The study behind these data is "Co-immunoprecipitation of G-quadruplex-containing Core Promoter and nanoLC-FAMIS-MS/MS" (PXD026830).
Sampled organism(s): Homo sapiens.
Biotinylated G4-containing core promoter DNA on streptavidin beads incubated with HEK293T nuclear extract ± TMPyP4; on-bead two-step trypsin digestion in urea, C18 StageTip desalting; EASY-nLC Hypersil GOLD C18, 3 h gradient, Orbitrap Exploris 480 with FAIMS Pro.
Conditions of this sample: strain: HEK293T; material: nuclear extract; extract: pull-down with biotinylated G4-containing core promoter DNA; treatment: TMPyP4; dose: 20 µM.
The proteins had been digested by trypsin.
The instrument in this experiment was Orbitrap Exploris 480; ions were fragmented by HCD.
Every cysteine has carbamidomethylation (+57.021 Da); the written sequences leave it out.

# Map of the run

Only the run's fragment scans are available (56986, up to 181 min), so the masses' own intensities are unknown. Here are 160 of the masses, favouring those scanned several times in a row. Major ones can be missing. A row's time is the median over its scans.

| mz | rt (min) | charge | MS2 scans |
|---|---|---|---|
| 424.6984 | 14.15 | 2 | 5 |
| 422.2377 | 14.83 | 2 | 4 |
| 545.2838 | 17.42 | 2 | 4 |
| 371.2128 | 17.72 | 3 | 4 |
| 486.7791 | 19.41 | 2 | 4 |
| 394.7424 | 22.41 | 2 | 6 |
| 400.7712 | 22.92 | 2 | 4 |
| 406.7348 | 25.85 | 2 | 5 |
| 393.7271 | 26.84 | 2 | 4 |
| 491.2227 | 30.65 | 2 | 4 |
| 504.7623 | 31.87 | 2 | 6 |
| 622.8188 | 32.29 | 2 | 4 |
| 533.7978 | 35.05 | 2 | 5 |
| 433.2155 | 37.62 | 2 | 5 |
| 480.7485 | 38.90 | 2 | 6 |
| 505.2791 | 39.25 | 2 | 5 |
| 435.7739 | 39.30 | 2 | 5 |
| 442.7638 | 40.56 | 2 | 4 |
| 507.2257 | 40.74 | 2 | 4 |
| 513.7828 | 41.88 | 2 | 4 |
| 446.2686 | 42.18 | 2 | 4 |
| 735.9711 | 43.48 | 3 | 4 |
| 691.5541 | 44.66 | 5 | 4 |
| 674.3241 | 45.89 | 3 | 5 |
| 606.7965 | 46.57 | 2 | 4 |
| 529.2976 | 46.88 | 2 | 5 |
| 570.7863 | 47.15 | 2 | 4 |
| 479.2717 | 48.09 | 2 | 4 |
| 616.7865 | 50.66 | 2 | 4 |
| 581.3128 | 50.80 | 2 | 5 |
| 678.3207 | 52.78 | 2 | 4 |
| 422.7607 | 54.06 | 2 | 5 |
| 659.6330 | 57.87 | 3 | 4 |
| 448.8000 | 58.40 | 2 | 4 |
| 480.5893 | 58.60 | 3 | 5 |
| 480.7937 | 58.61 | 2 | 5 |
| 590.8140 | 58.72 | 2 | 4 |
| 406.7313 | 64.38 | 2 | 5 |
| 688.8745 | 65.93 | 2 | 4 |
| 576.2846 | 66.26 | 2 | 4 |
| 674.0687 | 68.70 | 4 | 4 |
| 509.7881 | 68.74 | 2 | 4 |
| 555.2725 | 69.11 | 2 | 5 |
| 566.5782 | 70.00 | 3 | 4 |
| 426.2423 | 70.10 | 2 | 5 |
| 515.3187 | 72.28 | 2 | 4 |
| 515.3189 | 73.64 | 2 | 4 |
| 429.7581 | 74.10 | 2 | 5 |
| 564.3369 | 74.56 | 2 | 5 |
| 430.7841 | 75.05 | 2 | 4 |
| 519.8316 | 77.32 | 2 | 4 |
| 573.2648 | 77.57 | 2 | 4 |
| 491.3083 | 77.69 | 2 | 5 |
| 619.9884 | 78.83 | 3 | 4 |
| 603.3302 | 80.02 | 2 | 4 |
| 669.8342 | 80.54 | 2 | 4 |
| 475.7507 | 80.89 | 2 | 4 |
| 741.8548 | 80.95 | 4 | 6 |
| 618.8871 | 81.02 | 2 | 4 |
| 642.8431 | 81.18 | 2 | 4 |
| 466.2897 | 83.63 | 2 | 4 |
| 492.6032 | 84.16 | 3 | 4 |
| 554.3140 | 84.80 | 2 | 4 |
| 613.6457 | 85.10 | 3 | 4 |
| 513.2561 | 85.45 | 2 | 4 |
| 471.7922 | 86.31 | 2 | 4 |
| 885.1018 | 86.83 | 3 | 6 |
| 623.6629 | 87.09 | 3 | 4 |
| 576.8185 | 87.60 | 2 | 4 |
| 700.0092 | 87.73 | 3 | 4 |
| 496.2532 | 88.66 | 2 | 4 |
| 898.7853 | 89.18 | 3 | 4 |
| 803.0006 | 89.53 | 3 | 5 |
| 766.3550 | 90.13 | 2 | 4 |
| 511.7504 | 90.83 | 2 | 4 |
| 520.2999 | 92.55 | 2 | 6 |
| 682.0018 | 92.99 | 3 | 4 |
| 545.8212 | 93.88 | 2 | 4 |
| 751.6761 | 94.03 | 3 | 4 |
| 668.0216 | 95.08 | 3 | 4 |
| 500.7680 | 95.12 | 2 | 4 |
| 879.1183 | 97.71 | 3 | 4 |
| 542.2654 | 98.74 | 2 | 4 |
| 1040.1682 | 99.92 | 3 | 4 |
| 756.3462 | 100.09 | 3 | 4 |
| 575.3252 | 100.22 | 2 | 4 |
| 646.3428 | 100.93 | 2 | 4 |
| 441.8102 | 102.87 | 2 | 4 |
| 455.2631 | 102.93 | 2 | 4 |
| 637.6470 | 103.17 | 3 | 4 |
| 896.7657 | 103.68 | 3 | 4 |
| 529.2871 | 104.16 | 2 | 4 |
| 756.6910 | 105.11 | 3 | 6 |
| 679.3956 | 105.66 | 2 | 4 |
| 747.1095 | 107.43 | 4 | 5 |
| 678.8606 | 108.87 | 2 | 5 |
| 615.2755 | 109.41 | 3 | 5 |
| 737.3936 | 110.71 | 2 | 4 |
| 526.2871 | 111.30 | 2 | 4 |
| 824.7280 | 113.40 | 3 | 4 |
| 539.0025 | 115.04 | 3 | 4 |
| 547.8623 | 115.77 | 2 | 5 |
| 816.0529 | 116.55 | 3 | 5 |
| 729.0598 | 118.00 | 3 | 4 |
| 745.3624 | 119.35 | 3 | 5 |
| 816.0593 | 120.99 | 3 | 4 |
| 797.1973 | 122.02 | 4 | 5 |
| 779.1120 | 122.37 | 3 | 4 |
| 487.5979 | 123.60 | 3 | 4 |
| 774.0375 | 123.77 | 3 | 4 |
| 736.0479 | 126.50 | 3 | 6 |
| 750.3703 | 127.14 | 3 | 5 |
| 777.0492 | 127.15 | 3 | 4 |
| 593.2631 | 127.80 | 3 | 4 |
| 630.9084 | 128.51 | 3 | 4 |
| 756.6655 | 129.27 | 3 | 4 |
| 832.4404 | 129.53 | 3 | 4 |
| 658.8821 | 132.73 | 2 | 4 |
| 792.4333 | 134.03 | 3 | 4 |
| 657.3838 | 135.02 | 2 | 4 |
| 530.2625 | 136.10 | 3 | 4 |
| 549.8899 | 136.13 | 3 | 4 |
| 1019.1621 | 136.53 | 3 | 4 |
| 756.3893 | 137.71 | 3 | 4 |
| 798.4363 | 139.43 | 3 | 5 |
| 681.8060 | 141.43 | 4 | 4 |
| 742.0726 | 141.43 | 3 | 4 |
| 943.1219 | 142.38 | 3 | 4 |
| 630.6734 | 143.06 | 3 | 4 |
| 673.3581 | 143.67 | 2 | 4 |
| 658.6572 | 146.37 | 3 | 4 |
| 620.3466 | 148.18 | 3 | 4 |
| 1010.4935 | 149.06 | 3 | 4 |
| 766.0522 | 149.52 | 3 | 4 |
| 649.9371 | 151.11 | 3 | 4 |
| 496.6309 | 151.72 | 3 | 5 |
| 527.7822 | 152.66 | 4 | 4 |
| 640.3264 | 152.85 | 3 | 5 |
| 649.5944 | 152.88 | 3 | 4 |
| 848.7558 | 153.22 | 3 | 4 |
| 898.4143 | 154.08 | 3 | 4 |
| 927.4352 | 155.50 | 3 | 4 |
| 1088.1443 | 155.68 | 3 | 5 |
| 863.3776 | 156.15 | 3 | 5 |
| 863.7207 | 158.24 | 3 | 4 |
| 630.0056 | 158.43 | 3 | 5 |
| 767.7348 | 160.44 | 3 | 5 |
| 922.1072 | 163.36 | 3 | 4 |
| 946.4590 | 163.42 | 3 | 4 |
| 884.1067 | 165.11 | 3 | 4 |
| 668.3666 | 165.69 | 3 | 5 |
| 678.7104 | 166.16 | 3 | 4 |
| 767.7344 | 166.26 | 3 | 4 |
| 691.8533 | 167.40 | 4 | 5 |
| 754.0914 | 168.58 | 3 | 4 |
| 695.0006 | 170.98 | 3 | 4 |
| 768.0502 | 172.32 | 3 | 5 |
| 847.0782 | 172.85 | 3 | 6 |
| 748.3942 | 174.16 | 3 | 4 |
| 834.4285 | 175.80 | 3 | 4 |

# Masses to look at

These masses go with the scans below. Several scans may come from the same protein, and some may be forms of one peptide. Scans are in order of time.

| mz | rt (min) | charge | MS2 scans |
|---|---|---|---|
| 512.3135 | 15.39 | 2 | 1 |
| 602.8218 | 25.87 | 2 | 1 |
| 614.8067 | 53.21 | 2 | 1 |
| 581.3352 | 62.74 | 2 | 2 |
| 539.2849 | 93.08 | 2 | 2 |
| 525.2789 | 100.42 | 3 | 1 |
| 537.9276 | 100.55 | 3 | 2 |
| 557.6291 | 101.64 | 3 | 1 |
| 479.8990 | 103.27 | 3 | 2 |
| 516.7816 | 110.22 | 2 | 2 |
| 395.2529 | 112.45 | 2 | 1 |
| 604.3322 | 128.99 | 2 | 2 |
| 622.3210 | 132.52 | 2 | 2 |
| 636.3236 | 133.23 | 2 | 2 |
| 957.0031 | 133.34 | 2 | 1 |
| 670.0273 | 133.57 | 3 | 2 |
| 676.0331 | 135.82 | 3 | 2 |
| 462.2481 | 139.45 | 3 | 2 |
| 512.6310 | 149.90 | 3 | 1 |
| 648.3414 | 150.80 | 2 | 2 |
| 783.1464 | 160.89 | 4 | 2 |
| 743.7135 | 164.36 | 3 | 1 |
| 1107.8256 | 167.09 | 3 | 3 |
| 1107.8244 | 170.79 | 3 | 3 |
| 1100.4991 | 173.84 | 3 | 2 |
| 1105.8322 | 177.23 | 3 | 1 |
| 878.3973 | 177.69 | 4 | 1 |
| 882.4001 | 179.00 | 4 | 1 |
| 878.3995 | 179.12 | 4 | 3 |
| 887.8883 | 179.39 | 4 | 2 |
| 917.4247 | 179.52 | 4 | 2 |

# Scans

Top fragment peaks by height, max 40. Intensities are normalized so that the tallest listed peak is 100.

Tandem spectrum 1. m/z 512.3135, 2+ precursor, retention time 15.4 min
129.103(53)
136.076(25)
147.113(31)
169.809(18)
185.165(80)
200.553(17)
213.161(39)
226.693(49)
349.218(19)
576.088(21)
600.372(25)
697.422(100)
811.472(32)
Peptide call: IVNPPKDLK, probability 99%
Source protein: Cytokine-like nuclear factor N-PAC (GLYR1, Q49A26)
Fragment matches: 129.103 = y1-H2O, 147.113 = y1, 185.165 = a2, 213.161 = b2, 349.218 = y6^2, 600.372 = y5, 697.422 = y6, 811.472 = y7

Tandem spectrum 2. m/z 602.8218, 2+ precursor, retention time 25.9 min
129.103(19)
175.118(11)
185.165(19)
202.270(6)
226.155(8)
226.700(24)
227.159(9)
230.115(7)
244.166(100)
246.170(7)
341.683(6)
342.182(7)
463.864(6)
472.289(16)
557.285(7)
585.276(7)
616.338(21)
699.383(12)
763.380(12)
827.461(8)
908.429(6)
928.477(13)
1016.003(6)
Peptide call: VLTQM[Oxidation]GSPSIR, probability 90%
Source protein: Mothers against decapentaplegic homolog 3 (SMAD3, P84022)
Fragment matches: 175.118 = y1, 185.165 = a2, 472.289 = y4, 616.338 = y6, 699.383 = y7-CH4SO, 763.380 = y7

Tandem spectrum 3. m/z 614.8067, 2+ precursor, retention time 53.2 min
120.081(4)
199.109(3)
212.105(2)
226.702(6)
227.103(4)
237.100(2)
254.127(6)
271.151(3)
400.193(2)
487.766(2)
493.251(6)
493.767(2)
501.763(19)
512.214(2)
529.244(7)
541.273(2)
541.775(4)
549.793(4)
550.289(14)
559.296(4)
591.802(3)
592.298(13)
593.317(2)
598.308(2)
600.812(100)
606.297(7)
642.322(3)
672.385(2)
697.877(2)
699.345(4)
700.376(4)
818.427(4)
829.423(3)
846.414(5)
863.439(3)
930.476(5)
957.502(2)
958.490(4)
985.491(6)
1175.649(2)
Peptide call: ERNEGNEKPR, probability 90%
Source protein: FERM domain-containing protein 1 (FRMD1, Q8N878)
Fragment matches: 400.193 = b3, 512.214 = b4-NH3, 529.244 = b4, 541.273 = y9-H2O^2, 541.775 = y9-NH3^2, 550.289 = y9^2, 606.297 = parent-NH3^2, 700.376 = y6, 829.423 = y7

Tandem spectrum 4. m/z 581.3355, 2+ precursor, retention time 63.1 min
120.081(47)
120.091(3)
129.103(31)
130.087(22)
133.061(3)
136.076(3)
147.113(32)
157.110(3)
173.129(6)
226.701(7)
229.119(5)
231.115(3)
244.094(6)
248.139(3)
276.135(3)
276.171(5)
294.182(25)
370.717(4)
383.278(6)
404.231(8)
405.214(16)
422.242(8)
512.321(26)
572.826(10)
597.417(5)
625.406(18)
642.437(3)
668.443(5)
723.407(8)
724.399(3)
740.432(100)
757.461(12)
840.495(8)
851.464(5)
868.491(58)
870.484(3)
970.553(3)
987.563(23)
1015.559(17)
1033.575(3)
Peptide call: RILELDQFK, probability 99%
Source protein: X-ray repair cross-complementing protein 6 (XRCC6, P12956)
Fragment matches: 120.081 = immonium F, 129.103 = y1-H2O, 130.087 = y1-NH3, 147.113 = y1, 229.119 = int(LD), 244.094 = int(DQ), 248.139 = int(QF-CO), 276.135 = int(QF), 276.171 = y2-H2O, 294.182 = y2, 370.717 = b6^2, 383.278 = b3, 404.231 = y3-H2O, 405.214 = y3-NH3, 422.242 = y3, 512.321 = b4, 572.826 = parent-NH3^2, 625.406 = b5, 723.407 = b6-NH3, 740.432 = b6, 840.495 = a7, 851.464 = b7-NH3, 868.491 = b7, 987.563 = y8-H2O, 1015.559 = b8

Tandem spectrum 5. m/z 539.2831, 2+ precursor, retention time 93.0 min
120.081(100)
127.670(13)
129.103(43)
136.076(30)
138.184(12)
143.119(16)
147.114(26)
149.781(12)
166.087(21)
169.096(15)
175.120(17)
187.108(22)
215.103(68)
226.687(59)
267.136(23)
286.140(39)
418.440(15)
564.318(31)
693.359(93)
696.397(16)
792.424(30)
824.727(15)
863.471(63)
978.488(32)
Peptide call: VDAVEEFLR, probability 99%
Source protein: Cytokine-like nuclear factor N-PAC (GLYR1, Q49A26)
Fragment matches: 120.081 = immonium F, 175.120 = y1, 187.108 = a2, 215.103 = b2, 286.140 = b3, 564.318 = y4, 693.359 = y5, 792.424 = y6, 863.471 = y7, 978.488 = y8

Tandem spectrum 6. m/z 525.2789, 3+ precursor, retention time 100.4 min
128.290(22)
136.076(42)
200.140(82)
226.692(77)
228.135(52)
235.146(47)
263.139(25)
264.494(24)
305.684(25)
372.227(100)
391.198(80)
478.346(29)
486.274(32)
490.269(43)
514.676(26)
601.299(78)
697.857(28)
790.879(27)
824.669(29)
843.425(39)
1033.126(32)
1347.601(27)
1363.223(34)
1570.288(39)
Peptide call: NIYVLQELDNPGAK, probability 99%
Source protein: X-ray repair cross-complementing protein 6 (XRCC6, P12956)
Fragment matches: 136.076 = immonium Y, 200.140 = a2, 228.135 = b2, 235.146 = int(YV-CO), 263.139 = int(YV), 372.227 = y4, 391.198 = b3, 486.274 = y5, 490.269 = b4, 601.299 = y6, 843.425 = y8

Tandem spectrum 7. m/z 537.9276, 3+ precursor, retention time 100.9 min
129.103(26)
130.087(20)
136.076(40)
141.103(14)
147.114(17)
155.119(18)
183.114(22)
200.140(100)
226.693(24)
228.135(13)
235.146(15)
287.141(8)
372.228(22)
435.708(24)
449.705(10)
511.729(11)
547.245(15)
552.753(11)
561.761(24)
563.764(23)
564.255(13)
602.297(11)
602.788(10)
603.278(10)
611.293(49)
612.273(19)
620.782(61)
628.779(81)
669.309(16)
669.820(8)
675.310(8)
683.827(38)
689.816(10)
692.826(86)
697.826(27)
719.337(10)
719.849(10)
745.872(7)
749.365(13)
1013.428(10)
Peptide call: NIYVLQELDNPGAK and a calcium ion in place of two protons (+37.947 Da), position not fixed by the fragments, probability 40%; else anything else, probability 60%
Source protein: X-ray repair cross-complementing protein 6 (XRCC6, P12956), if the peptide is right
Fragment matches: 129.103 = y1-H2O, 130.087 = y1-NH3, 136.076 = immonium Y, 147.114 = y1, 200.140 = a2, 228.135 = b2, 372.228 = y4, 552.753 = y10-H2O^2, 561.761 = y10^2, 602.297 = y11-H2O^2, 602.788 = y11-NH3^2, 611.293 = y11^2, 683.827 = y12-H2O^2, 692.826 = y12^2, 749.365 = y13^2

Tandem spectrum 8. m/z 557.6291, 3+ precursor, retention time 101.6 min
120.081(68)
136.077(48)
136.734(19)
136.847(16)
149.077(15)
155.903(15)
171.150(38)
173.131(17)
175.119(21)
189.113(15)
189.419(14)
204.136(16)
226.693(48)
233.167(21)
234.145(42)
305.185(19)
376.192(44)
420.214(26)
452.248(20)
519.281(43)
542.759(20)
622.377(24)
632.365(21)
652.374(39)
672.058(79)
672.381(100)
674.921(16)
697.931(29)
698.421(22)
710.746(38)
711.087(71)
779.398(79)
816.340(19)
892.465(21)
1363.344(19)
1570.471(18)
Peptide call: YSGRDSLIFLVDASK, probability 90%
Source protein: X-ray repair cross-complementing protein 6 (XRCC6, P12956)
Fragment matches: 120.081 = immonium F, 136.077 = immonium Y, 234.145 = y2, 305.185 = y3, 420.214 = y4, 519.281 = y5, 632.365 = y6, 892.465 = b8

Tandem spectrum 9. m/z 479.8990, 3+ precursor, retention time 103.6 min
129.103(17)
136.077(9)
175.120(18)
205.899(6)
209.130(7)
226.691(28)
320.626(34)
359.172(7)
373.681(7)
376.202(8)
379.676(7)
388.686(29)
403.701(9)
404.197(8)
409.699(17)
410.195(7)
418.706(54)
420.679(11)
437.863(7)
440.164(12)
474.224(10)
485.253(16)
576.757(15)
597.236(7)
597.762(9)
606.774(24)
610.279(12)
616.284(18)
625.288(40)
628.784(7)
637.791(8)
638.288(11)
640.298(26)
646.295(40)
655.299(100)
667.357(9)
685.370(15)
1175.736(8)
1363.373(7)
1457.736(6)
Peptide call: KPGGFDISLFYR + a calcium ion in place of two protons (+37.947 Da) (site open), probability 90%
Source protein: X-ray repair cross-complementing protein 6 (XRCC6, P12956)
Fragment matches: 136.077 = immonium Y, 175.120 = y1, 209.130 = b2-NH3, 320.626 = b6^2, 359.172 = int(PGGF), 420.679 = b8^2, 474.224 = parent-NH3^3, 485.253 = y3, 597.762 = y10-H2O^2, 606.774 = y10^2, 646.295 = y11-H2O^2, 655.299 = y11^2, 667.357 = y5-H2O, 685.370 = y5

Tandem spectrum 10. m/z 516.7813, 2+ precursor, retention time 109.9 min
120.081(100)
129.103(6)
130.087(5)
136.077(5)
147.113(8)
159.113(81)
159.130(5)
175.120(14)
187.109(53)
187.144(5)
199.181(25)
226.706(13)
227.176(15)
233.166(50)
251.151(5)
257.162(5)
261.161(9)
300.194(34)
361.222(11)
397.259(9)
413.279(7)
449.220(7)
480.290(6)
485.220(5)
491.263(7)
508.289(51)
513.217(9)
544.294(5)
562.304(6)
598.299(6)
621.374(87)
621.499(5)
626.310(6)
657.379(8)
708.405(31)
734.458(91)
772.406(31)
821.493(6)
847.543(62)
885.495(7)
Peptide call: FLDLM[Oxidation]HLK, probability 95%
Source protein: X-ray repair cross-complementing protein 6 (XRCC6, P12956)
Fragment matches: 120.081 = immonium F, 129.103 = y1-H2O, 130.087 = y1-NH3, 147.113 = y1, 233.166 = a2, 261.161 = b2, 397.259 = y3, 513.217 = int(DLM[Oxidation]H), 544.294 = y4, 657.379 = y5, 708.405 = y6-CH4SO, 772.406 = y6, 821.493 = y7-CH4SO, 885.495 = y7

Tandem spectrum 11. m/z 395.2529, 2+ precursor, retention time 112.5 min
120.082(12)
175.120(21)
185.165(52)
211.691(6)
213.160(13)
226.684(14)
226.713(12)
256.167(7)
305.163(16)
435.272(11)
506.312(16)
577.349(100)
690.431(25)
Peptide call: VLAAFLR, probability 50%; else VIAAFIR, probability 50%
The I/L forms fit the peaks equally well.
Source protein: ETS-related transcription factor Elf-4 (ELF4, Q99607) (or a close relative)
Fragment matches, taking the likeliest candidate: 120.082 = immonium F, 175.120 = y1, 185.165 = a2, 213.160 = b2, 256.167 = int(LAA), 435.272 = y3, 506.312 = y4, 577.349 = y5, 690.431 = y6

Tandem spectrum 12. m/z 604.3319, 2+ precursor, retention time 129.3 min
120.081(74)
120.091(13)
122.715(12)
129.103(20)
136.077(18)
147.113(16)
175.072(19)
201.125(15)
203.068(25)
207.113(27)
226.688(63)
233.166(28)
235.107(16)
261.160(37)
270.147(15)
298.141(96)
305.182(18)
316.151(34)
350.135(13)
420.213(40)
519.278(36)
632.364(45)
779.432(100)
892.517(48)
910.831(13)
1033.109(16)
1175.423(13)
Compared with scan 8, this peptide measures about 463.22 Da lighter. Shared peaks include scan 8's y3, y4, y5 and y6.
Peptide call: DSLIFLVDASK, probability 99%
Source protein: X-ray repair cross-complementing protein 6 (XRCC6, P12956)
Fragment matches: 120.081 = immonium F, 129.103 = y1-H2O, 147.113 = y1, 175.072 = a2, 201.125 = int(SL), 203.068 = b2, 233.166 = int(IF-CO), 261.160 = int(IF), 298.141 = b3-H2O, 305.182 = y3, 316.151 = b3, 420.213 = y4, 519.278 = y5, 632.364 = y6, 779.432 = y7, 892.517 = y8

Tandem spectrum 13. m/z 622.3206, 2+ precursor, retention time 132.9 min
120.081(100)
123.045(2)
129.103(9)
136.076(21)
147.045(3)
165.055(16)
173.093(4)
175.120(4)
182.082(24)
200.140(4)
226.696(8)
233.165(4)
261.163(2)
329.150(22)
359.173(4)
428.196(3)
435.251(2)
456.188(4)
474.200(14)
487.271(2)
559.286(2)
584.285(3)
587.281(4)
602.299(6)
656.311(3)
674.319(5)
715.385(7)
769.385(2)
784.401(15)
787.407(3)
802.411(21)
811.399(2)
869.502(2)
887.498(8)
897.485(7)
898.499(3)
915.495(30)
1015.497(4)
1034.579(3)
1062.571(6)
Peptide call: KPGGFDISLFY, probability 99%
Source protein: X-ray repair cross-complementing protein 6 (XRCC6, P12956)
Fragment matches: 120.081 = immonium F, 136.076 = immonium Y, 182.082 = y1, 233.165 = int(LF-CO), 261.163 = int(LF), 329.150 = y2, 359.173 = int(PGGF), 474.200 = int(PGGFD), 487.271 = b5, 584.285 = b6-H2O, 602.299 = b6, 715.385 = b7, 784.401 = b8-H2O, 802.411 = b8, 887.498 = a9, 897.485 = b9-H2O, 915.495 = b9, 1034.579 = a10, 1062.571 = b10

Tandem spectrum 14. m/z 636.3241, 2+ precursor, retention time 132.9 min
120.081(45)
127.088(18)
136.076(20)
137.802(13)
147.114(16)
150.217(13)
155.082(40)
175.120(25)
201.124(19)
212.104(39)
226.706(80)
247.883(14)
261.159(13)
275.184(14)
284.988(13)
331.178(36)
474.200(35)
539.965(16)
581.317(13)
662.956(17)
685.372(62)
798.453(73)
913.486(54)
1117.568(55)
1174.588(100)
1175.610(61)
Peptide call: PGGFDISLFYR, probability 99%
Source protein: X-ray repair cross-complementing protein 6 (XRCC6, P12956)
Fragment matches: 120.081 = immonium F, 127.088 = a2, 136.076 = immonium Y, 155.082 = b2, 175.120 = y1, 201.124 = int(IS), 212.104 = b3, 261.159 = int(LF), 474.200 = b5, 581.317 = y4-NH3, 685.372 = y5, 798.453 = y6, 913.486 = y7, 1117.568 = y9, 1174.588 = y10

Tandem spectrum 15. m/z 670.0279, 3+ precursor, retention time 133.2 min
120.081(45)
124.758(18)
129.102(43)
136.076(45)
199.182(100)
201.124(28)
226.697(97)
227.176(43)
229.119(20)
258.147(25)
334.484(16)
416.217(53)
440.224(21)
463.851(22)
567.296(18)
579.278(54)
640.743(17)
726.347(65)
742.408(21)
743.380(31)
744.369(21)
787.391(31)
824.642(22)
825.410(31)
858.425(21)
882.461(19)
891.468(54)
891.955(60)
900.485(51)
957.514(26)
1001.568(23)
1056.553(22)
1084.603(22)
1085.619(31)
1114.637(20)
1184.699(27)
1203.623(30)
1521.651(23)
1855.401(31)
Peptide call: IISSDRDLLAVVFYGT[Dehydrated]EK, probability 65%; else IISSDRDLLAVVFYGTE[Dehydrated]K, probability 20%
Same sequence; the site is what is uncertain.
Source protein: X-ray repair cross-complementing protein 6 (XRCC6, P12956)
Fragment matches, taking the likeliest candidate: 120.081 = immonium F, 129.102 = y1-H2O, 136.076 = immonium Y, 199.182 = a2, 201.124 = int(IS), 227.176 = b2, 229.119 = int(DL), 258.147 = y2-H2O, 416.217 = y4, 579.278 = y5, 726.347 = y6, 787.391 = b7, 825.410 = y7, 882.461 = b8-H2O, 891.468 = y16^2, 900.485 = b8, 1084.603 = b10

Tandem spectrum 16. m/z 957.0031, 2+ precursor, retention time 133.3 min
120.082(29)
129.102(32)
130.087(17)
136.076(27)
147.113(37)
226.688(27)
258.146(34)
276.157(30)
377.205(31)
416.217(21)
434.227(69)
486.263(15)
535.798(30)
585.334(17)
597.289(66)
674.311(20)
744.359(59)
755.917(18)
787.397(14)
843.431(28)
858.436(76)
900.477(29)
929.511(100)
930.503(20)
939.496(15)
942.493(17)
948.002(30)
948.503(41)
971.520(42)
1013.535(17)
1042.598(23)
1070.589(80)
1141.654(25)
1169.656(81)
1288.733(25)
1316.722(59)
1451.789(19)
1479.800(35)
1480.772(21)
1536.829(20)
Peptide call: ISSDRDLLAVVFYGTEK, probability 99%
Source protein: X-ray repair cross-complementing protein 6 (XRCC6, P12956)
Fragment matches: 120.082 = immonium F, 129.102 = y1-H2O, 130.087 = y1-NH3, 136.076 = immonium Y, 147.113 = y1, 258.146 = y2-H2O, 276.157 = y2, 377.205 = y3, 416.217 = y4-H2O, 434.227 = y4, 486.263 = b9^2, 535.798 = b10^2, 585.334 = b11^2, 597.289 = y5, 674.311 = b6, 744.359 = y6, 755.917 = y13^2, 787.397 = b7, 843.431 = y7, 900.477 = b8, 942.493 = y8, 948.002 = parent-H2O^2, 948.503 = parent-NH3^2, 971.520 = b9, 1013.535 = y9, 1042.598 = a10, 1070.589 = b10, 1169.656 = b11, 1288.733 = a12, 1316.722 = b12, 1451.789 = a13, 1479.800 = b13

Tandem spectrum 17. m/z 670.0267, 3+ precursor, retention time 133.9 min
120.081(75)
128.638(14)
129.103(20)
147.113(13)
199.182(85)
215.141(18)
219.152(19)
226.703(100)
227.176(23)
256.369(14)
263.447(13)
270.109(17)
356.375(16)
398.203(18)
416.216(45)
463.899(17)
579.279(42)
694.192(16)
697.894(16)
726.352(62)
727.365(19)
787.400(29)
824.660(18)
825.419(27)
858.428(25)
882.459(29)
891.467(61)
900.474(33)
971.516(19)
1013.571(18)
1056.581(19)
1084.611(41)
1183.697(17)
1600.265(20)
Peptide call: IISSDRDLLAVVFYGT[Dehydrated]EK, probability 60%; else IISSDRDLLAVVFYGTE[Dehydrated]K, probability 30%
Same sequence; the site is what is uncertain.
Source protein: X-ray repair cross-complementing protein 6 (XRCC6, P12956)
Fragment matches, taking the likeliest candidate: 120.081 = immonium F, 129.103 = y1-H2O, 147.113 = y1, 199.182 = a2, 227.176 = b2, 270.109 = int(GT[Dehydrated]E), 398.203 = y4-H2O, 416.216 = y4, 579.279 = y5, 726.352 = y6, 787.400 = b7, 825.419 = y7, 882.459 = b8-H2O, 891.467 = y16^2, 900.474 = b8, 1013.571 = b9, 1084.611 = b10

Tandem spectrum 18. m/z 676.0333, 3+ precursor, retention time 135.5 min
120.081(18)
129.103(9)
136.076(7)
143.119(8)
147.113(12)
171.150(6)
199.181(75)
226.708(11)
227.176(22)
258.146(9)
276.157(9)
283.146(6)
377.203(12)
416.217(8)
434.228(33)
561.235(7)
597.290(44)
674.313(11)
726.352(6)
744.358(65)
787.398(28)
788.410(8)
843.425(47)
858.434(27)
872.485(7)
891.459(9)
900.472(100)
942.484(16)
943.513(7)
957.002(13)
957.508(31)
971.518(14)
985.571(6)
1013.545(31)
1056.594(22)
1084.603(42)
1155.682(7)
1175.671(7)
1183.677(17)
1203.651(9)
Against scan 16, this peptide measures about 113.09 Da heavier. The peaks in common include scan 16's y1, y2, y3, y4, y5, y6, y7 and y8. Shifted by that mass: that scan's b6 to 787.398 (b7 here), b7 to 900.472 (b8 here), b9 to 1084.603 (b10 here), b10 to 1183.677 (b11 here).
Peptide call: IISSDRDLLAVVFYGTEK, probability 99%
Source protein: X-ray repair cross-complementing protein 6 (XRCC6, P12956)
Fragment matches: 120.081 = immonium F, 129.103 = y1-H2O, 136.076 = immonium Y, 147.113 = y1, 199.181 = a2, 227.176 = b2, 258.146 = y2-H2O, 276.157 = y2, 377.203 = y3, 416.217 = y4-H2O, 434.228 = y4, 597.290 = y5, 726.352 = y6-H2O, 744.358 = y6, 787.398 = b7, 843.425 = y7, 872.485 = a8, 891.459 = y16-H2O^2, 900.472 = b8, 942.484 = y8, 957.002 = y17^2, 1013.545 = parent^2, 1084.603 = b10, 1155.682 = a11, 1183.677 = b11

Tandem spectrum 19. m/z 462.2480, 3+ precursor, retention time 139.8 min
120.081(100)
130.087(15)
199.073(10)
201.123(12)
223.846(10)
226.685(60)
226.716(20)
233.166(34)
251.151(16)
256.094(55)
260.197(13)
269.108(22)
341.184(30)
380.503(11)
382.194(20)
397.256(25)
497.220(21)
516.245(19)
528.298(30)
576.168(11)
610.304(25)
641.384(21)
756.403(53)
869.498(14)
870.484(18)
Peptide call: DT[Dehydrated]GIFLDLMHLK, probability 50%; else D[Dehydrated]TGIFLDLMHLK, probability 35%
Same sequence; the site is what is uncertain.
Source protein: X-ray repair cross-complementing protein 6 (XRCC6, P12956)
Fragment matches, taking the likeliest candidate: 120.081 = immonium F, 130.087 = y1-NH3, 199.073 = b2, 251.151 = int(HL), 256.094 = b3, 260.197 = y2, 269.108 = int(MH), 382.194 = int(LMH), 397.256 = y3, 497.220 = int(DLMH), 516.245 = b5, 528.298 = y4, 641.384 = y5, 756.403 = y6, 869.498 = y7

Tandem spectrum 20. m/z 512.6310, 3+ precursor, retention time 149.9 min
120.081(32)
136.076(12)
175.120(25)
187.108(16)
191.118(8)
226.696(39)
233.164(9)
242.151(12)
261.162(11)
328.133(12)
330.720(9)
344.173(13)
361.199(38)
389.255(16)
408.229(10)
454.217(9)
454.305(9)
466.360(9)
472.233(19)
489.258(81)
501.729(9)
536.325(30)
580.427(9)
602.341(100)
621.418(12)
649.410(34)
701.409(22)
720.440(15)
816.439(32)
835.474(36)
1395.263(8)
Peptide call: KFLFLADVLQWR, probability 99%
Source protein: Disco-interacting protein 2 homolog A (DIP2A, Q14689)
Fragment matches: 120.081 = immonium F, 175.120 = y1, 233.164 = int(FL-CO), 242.151 = int(LQ), 261.162 = int(FL), 344.173 = y2-NH3, 361.199 = y2, 389.255 = b3, 408.229 = int(FLF), 472.233 = y3-NH3, 489.258 = y3, 536.325 = b4, 602.341 = y4, 621.418 = a5, 649.410 = b5, 701.409 = y5, 720.440 = b6, 816.439 = y6, 835.474 = b7

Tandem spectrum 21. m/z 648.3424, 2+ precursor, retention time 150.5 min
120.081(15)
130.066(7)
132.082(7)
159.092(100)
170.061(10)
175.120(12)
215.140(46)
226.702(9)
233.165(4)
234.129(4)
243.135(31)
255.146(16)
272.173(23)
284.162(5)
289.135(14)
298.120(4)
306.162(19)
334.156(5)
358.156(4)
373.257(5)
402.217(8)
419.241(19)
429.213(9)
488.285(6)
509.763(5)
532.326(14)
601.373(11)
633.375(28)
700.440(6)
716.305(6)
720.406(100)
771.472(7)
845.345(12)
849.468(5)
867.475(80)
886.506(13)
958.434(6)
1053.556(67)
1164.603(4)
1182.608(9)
Peptide call: LEWFSTLFPR, probability 99%
Source protein: Pre-mRNA-splicing factor 38B (PRPF38B, Q5VTL8)
Fragment matches: 120.081 = immonium F, 159.092 = immonium W, 175.120 = y1, 215.140 = a2, 243.135 = b2, 255.146 = y2-NH3, 272.173 = y2, 306.162 = int(WF-CO), 334.156 = int(WF), 402.217 = y3-NH3, 419.241 = y3, 429.213 = b3, 532.326 = y4, 633.375 = y5, 720.406 = y6, 849.468 = y7-H2O, 867.475 = y7, 1053.556 = y8, 1182.608 = y9

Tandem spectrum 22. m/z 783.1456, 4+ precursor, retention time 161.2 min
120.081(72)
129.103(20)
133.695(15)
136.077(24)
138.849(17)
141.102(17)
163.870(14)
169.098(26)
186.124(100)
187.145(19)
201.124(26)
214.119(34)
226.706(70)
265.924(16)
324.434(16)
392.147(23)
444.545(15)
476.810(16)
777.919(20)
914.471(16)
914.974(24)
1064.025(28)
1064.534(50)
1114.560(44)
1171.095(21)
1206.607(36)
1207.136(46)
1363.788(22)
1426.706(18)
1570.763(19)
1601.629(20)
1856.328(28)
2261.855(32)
Peptide call: NVEDFLALTGIESADKLLYTDRYPEEK, probability 90%
Source protein: Transcription termination factor 1 (TTF1, Q15361)
Fragment matches: 120.081 = immonium F, 129.103 = y1-H2O, 136.077 = immonium Y, 186.124 = a2, 214.119 = b2, 392.147 = int(EDF), 777.919 = y12^2, 914.471 = y15^2, 914.974 = y15^2 M+1, 1064.025 = y18^2, 1064.534 = y18^2 M+1, 1114.560 = y19^2, 1171.095 = y20^2, 1206.607 = y21^2, 1426.706 = y11

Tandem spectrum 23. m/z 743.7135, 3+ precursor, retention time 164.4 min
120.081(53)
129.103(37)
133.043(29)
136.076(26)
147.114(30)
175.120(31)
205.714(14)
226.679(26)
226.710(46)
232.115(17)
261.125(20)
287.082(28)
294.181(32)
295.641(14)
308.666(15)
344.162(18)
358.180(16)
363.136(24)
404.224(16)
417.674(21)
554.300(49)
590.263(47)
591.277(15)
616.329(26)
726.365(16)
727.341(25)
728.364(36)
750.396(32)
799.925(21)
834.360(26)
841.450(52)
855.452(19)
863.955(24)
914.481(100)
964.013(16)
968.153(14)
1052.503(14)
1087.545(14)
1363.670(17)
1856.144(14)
Peptide call: TM[Oxidation]NLNPM[Oxidation]ILTNILSSPYFK, probability 90%
Source protein: Pre-mRNA-splicing factor 38B (PRPF38B, Q5VTL8)
Fragment matches: 120.081 = immonium F, 129.103 = y1-H2O, 136.076 = immonium Y, 147.114 = y1, 294.181 = y2, 358.180 = int(PM[Oxidation]I), 363.136 = b3, 554.300 = y4, 590.263 = b5, 728.364 = y6, 834.360 = b7, 841.450 = y7

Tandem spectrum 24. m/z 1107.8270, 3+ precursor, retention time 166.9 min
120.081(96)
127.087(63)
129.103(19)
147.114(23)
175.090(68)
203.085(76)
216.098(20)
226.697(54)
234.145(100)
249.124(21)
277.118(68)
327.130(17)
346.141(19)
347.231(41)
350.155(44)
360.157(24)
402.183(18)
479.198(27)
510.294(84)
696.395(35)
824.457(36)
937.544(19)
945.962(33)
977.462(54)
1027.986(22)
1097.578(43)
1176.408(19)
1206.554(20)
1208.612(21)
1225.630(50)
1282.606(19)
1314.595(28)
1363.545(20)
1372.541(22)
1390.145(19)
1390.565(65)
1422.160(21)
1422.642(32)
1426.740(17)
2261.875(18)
Peptide call: AMFESQSEDELTPFDM[Oxidation]SIQCIQSVYISK with a sodium ion in place of a proton (+21.982 Da); the site is not settled, probability 90%
Source protein: X-ray repair cross-complementing protein 6 (XRCC6, P12956)
Fragment matches: 120.081 = immonium F, 129.103 = y1-H2O, 147.114 = y1, 175.090 = a2, 203.085 = b2, 216.098 = int(SQ), 234.145 = y2, 249.124 = int(FE-CO), 277.118 = int(FE), 347.231 = y3, 350.155 = b3, 360.157 = int(PFD), 402.183 = int(IQC), 479.198 = b4, 510.294 = y4, 696.395 = y6, 824.457 = y7, 937.544 = y8, 1097.578 = y9, 1176.408 = b10, 1206.554 = y20^2, 1208.612 = y10-NH3, 1225.630 = y10, 1282.606 = y22-CH4SO^2, 1314.595 = y22^2, 1372.541 = b12-H2O, 1390.145 = y24-CH4SO^2, 1390.565 = b12, 1422.160 = y24^2

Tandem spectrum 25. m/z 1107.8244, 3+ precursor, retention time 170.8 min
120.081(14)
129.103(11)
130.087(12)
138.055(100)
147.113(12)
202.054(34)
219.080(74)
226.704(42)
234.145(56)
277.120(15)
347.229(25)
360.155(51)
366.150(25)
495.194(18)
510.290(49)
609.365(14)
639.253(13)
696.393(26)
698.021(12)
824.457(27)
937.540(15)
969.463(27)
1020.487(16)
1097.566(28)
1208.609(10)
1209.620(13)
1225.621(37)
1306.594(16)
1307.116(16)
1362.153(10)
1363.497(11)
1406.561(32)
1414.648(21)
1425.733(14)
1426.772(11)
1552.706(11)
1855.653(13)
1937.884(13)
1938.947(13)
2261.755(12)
The same precursor as scan 24, but 4 min later. A modification may sit on another residue here, which would move the fragments between the two sites. Recurring here: scan 24's y2, y3, y4, y6, y7, y8, y9 and y10.
Peptide call: AM[Oxidation]FESQSEDELTPFDMSIQCIQSVYISK, carrying a sodium ion in place of a proton (+21.982 Da) at an undetermined site, probability 90%
Source protein: X-ray repair cross-complementing protein 6 (XRCC6, P12956)
Fragment matches: 120.081 = immonium F, 129.103 = y1-H2O, 130.087 = y1-NH3, 147.113 = y1, 219.080 = b2, 234.145 = y2, 277.120 = int(FE), 347.229 = y3, 360.155 = int(PFD), 366.150 = b3, 495.194 = b4, 510.290 = y4, 609.365 = y5, 696.393 = y6, 824.457 = y7, 937.540 = y8, 1097.566 = y9, 1208.609 = y10-NH3, 1209.620 = y10-NH3 M+1, 1225.621 = y10, 1306.594 = y22^2, 1406.561 = b12, 1425.733 = y12

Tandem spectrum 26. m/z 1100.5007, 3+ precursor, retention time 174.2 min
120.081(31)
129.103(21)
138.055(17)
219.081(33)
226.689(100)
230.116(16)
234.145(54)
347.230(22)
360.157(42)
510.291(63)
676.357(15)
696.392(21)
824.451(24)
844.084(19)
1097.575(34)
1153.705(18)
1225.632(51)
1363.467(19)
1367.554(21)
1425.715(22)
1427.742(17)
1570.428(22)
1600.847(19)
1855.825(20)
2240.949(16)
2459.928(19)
Compared with scan 25, this peptide measures about 21.97 Da lighter. Recurring here: scan 25's y2, y3, y4, y6, y7, y9, y10 and y12.
Peptide call: AM[Oxidation]FESQSEDELTPFDMSIQCIQSVYISK, probability 80%; else AMFESQSEDELTPFDM[Oxidation]SIQCIQSVYISK, probability 10%
Same sequence; the site is what is uncertain.
Source protein: X-ray repair cross-complementing protein 6 (XRCC6, P12956)
Fragment matches, taking the likeliest candidate: 120.081 = immonium F, 129.103 = y1-H2O, 219.081 = b2, 234.145 = y2, 347.230 = y3, 360.157 = int(PFD), 510.291 = y4, 696.392 = y6, 824.451 = y7, 1097.575 = y9, 1225.632 = y10, 1367.554 = b12-NH3, 1425.715 = y12

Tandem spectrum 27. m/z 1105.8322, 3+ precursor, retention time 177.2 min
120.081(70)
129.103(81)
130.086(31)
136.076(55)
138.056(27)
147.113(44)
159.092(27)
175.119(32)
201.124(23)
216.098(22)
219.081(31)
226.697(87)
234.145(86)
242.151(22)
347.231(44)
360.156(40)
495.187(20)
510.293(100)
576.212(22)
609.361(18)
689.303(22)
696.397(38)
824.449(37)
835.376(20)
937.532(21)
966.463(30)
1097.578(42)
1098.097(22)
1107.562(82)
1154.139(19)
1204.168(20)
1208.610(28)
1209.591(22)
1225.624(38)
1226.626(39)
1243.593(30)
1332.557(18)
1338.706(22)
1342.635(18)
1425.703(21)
Relative to scan 25, the neutral mass is about 5.98 Da lighter. Recurring here: scan 25's y3, y4, y5, y6, y7, y8, y9 and y10.
Peptide call: AM[Oxidation]FESQSEDELTPFDM[Oxidation]SIQCIQSVYISK, probability 99%
Source protein: X-ray repair cross-complementing protein 6 (XRCC6, P12956)
Fragment matches: 120.081 = immonium F, 129.103 = y1-H2O, 130.086 = y1-NH3, 136.076 = immonium Y, 147.113 = y1, 201.124 = int(SI), 216.098 = int(SQ), 219.081 = b2, 234.145 = y2, 242.151 = int(IQ), 347.231 = y3, 360.156 = int(PFD), 495.187 = b4, 510.293 = y4, 609.361 = y5, 696.397 = y6, 824.449 = y7, 937.532 = y8, 966.463 = y16^2, 1097.578 = y9, 1208.610 = y10-NH3, 1225.624 = y10, 1226.626 = y10 M+1, 1338.706 = y11

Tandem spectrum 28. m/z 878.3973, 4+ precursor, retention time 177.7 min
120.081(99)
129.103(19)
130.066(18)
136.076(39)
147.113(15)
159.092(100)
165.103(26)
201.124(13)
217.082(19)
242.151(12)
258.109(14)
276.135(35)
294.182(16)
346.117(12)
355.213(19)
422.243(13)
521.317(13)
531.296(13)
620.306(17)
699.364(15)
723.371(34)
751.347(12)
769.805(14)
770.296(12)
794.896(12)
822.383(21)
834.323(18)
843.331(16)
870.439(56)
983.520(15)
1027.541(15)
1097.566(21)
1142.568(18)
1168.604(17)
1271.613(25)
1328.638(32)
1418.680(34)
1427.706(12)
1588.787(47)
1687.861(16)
Peptide call: FQDMMGHGSDYSLSEVLWVCANLFSDVQFK, probability 90%
Source protein: X-ray repair cross-complementing protein 6 (XRCC6, P12956)
Fragment matches: 120.081 = immonium F, 129.103 = y1-H2O, 136.076 = immonium Y, 147.113 = y1, 159.092 = immonium W, 201.124 = int(SL), 217.082 = int(SE), 276.135 = b2, 294.182 = y2, 346.117 = int(CAN), 422.243 = y3, 723.371 = y6, 769.805 = b14-H2O^2, 770.296 = b14-NH3^2, 834.323 = b15-H2O^2, 843.331 = b15^2, 870.439 = y7, 983.520 = y8, 1097.566 = y9, 1168.604 = y10, 1328.638 = y11, 1427.706 = y12
Likely co-fragmented peptide: FQSSAVMALQEASEAYLVGLFEDTNLCAIHAK [z=4] - 355.213 = y3, 620.306 = b6, 699.364 = y6, 751.347 = b7, 822.383 = b8, 1027.541 = y9, 1142.568 = y10, 1271.613 = y11, 1418.680 = y12, 1588.787 = y14, 1687.861 = y15

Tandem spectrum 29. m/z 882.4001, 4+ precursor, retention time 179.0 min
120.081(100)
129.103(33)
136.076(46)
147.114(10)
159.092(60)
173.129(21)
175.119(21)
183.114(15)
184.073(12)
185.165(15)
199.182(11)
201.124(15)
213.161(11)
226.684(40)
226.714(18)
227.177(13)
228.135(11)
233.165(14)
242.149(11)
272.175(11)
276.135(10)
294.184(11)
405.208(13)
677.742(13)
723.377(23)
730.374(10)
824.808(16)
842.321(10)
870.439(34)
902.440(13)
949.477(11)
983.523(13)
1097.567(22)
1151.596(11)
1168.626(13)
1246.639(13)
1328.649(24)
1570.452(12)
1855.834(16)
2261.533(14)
Peptide call: FQDM[Oxidation]MGHGSDYSLSEVLWVCANLFSDVQFK, probability 45%; else FQDMM[Oxidation]GHGSDYSLSEVLWVCANLFSDVQFK, probability 45%
Same sequence; the site is what is uncertain.
Source protein: X-ray repair cross-complementing protein 6 (XRCC6, P12956)
Fragment matches, taking the likeliest candidate: 120.081 = immonium F, 129.103 = y1-H2O, 136.076 = immonium Y, 147.114 = y1, 159.092 = immonium W, 173.129 = int(SL-CO), 183.114 = int(SL-H2O), 185.165 = int(VL-CO), 201.124 = int(SL), 213.161 = int(VL), 228.135 = int(NL), 276.135 = b2, 294.184 = y2, 677.742 = b12-H2O^2, 723.377 = y6, 842.321 = b15-H2O^2, 870.439 = y7, 983.523 = y8, 1097.567 = y9

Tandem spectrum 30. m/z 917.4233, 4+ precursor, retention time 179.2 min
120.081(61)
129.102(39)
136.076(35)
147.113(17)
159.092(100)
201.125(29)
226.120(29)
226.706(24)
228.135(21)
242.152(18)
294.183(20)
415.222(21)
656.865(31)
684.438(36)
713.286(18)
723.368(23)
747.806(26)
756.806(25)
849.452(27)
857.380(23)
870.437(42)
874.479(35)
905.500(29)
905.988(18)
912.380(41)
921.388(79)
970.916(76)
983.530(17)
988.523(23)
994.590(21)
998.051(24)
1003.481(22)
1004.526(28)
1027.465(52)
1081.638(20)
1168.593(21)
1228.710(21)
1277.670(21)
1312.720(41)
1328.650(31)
Relative to scan 28, the neutral mass is about 156.10 Da heavier. Shared peaks include scan 28's y1, y2, y6, y7, y8, y10 and y11. Moved by the same mass, divided by the ion's charge: scan 28's b15^2 to 921.388 (b16^2 here).
Peptide call: RFQDMMGHGSDYSLSEVLWVCANLFSDVQFK, probability 90%
Source protein: X-ray repair cross-complementing protein 6 (XRCC6, P12956)
Fragment matches: 120.081 = immonium F, 129.102 = y1-H2O, 136.076 = immonium Y, 147.113 = y1, 159.092 = immonium W, 201.125 = int(SL), 228.135 = int(NL), 294.183 = y2, 713.286 = b12^2, 723.368 = y6, 747.806 = b13-H2O^2, 756.806 = b13^2, 857.380 = b22^3, 870.437 = y7, 912.380 = b16-H2O^2, 921.388 = b16^2, 970.916 = b17^2, 983.530 = y8, 1027.465 = b18^2, 1168.593 = y10, 1328.650 = y11

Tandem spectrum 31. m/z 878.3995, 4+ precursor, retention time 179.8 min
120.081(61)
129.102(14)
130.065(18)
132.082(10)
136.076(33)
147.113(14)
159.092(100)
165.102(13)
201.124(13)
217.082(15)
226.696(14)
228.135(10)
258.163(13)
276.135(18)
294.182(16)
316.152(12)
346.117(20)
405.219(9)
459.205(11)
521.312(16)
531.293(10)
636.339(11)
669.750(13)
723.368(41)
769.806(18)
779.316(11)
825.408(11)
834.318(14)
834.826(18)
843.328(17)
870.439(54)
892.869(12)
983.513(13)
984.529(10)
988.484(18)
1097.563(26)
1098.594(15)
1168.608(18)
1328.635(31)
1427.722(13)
Same precursor as scan 28, but 2 min later. Recurring here: that scan's y2, y6, y7, y8, y9, y10, y11 and y12.
Peptide call: FQDMMGHGSDYSLSEVLWVCANLFSDVQFK, probability 90%
Source protein: X-ray repair cross-complementing protein 6 (XRCC6, P12956)
Fragment matches: 120.081 = immonium F, 129.102 = y1-H2O, 136.076 = immonium Y, 147.113 = y1, 159.092 = immonium W, 201.124 = int(SL), 217.082 = int(SE), 228.135 = int(NL), 276.135 = b2, 294.182 = y2, 316.152 = int(SEV), 346.117 = int(CAN), 405.219 = y3-NH3, 459.205 = int(CANL), 521.312 = y4, 636.339 = y5, 669.750 = b12-H2O^2, 723.368 = y6, 769.806 = b14-H2O^2, 834.318 = b15-H2O^2, 834.826 = b15-NH3^2, 843.328 = b15^2, 870.439 = y7, 892.869 = b16^2, 983.513 = y8, 1097.563 = y9, 1168.608 = y10, 1328.635 = y11, 1427.722 = y12

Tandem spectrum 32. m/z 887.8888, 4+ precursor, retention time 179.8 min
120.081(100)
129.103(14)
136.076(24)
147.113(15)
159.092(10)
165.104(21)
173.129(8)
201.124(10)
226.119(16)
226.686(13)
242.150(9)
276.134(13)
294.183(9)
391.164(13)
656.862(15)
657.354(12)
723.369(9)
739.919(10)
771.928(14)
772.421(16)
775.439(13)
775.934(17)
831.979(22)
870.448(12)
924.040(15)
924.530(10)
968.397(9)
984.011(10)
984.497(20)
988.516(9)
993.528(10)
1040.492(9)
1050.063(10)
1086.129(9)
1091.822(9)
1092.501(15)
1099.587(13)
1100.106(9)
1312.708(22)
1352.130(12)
Peptide call: FQDMMGHGSDYSLSEVLWVCANLFSDVQFK and a potassium ion in place of a proton (+37.956 Da), position not fixed by the fragments, probability 40%; else anything else, probability 60%
Source protein: X-ray repair cross-complementing protein 6 (XRCC6, P12956), if the peptide is right
Fragment matches: 120.081 = immonium F, 129.103 = y1-H2O, 136.076 = immonium Y, 147.113 = y1, 159.092 = immonium W, 276.134 = b2, 294.183 = y2, 391.164 = b3, 723.369 = y6, 870.448 = y7, 968.397 = b17^2, 1040.492 = y17^2, 1091.822 = y28^3

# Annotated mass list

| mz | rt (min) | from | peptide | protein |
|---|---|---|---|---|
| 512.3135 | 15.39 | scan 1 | IVNPPKDLK | GLYR1 |
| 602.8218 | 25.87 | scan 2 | VLTQM[Oxidation]GSPSIR | SMAD3 |
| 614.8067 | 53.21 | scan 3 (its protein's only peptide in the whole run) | ERNEGNEKPR | FRMD1 (rests on one peptide) |
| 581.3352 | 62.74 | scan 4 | RILELDQFK | XRCC6 |
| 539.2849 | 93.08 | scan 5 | VDAVEEFLR | GLYR1 |
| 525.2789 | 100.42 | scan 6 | NIYVLQELDNPGAK | XRCC6 |
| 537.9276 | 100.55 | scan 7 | NIYVLQELDNPGAK, carrying a calcium ion in place of two protons (+37.947 Da) at an undetermined site (only a guess) | XRCC6, if the peptide is right |
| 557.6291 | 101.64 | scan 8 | YSGRDSLIFLVDASK | XRCC6 |
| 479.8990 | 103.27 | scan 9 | KPGGFDISLFYR plus a calcium ion in place of two protons (+37.947 Da), site not determined | XRCC6 |
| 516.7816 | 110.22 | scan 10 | FLDLM[Oxidation]HLK | XRCC6 |
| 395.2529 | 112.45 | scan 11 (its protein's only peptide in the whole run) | VLAAFLR (I or L uncertain) | ELF4 (or a close relative) (rests on one peptide) |
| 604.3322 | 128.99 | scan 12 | DSLIFLVDASK | XRCC6 |
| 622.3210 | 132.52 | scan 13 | KPGGFDISLFY | XRCC6 |
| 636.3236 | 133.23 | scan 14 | PGGFDISLFYR | XRCC6 |
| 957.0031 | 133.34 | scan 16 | ISSDRDLLAVVFYGTEK | XRCC6 |
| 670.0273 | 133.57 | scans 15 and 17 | IISSDRDLLAVVFYGT[Dehydrated]EK (site uncertain) | XRCC6 |
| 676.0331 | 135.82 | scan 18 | IISSDRDLLAVVFYGTEK | XRCC6 |
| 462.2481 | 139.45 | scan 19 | DT[Dehydrated]GIFLDLMHLK (site uncertain) | XRCC6 |
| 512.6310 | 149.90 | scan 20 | KFLFLADVLQWR | DIP2A |
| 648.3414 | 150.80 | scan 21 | LEWFSTLFPR | PRPF38B |
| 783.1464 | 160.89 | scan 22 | NVEDFLALTGIESADKLLYTDRYPEEK | TTF1 |
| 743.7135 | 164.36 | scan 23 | TM[Oxidation]NLNPM[Oxidation]ILTNILSSPYFK | PRPF38B |
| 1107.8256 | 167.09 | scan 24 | AMFESQSEDELTPFDM[Oxidation]SIQCIQSVYISK with a sodium ion in place of a proton (+21.982 Da) (unlocalised) | XRCC6 |
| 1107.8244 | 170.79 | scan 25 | AM[Oxidation]FESQSEDELTPFDMSIQCIQSVYISK, carrying a sodium ion in place of a proton (+21.982 Da) at an undetermined site | XRCC6 |
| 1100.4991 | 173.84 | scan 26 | AM[Oxidation]FESQSEDELTPFDMSIQCIQSVYISK (site uncertain) | XRCC6 |
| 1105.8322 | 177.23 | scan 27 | AM[Oxidation]FESQSEDELTPFDM[Oxidation]SIQCIQSVYISK | XRCC6 |
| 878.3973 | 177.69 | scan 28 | FQDMMGHGSDYSLSEVLWVCANLFSDVQFK | XRCC6 |
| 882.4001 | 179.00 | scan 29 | FQDM[Oxidation]MGHGSDYSLSEVLWVCANLFSDVQFK (site uncertain) | XRCC6 |
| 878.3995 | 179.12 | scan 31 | FQDMMGHGSDYSLSEVLWVCANLFSDVQFK | XRCC6 |
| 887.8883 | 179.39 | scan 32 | FQDMMGHGSDYSLSEVLWVCANLFSDVQFK plus a potassium ion in place of a proton (+37.956 Da), site not determined (only a guess) | XRCC6, if the peptide is right |
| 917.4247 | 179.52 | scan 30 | RFQDMMGHGSDYSLSEVLWVCANLFSDVQFK | XRCC6 |

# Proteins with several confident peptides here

- Scans 1 and 5: 2 peptides of Cytokine-like nuclear factor N-PAC (GLYR1, Q49A26). These scans cover residues 26-34 and 83-91 of its 553 residues.
- Scans 4, 6, 8, 9, 10, 12, 13, 14, 15, 16, 17, 18, 19, 24, 25, 26, 27, 28, 29, 30 and 31: 14 peptides of X-ray repair cross-complementing protein 6 (XRCC6, P12956). These scans cover residues 32-92, 101-123, 130-160 and 195-218 of its 609 residues. Scans 7 and 32 may belong here too.
- Scans 21 and 23: 2 peptides of Pre-mRNA-splicing factor 38B (PRPF38B, Q5VTL8). These scans cover residues 55-73 and 211-220 of its 546 residues.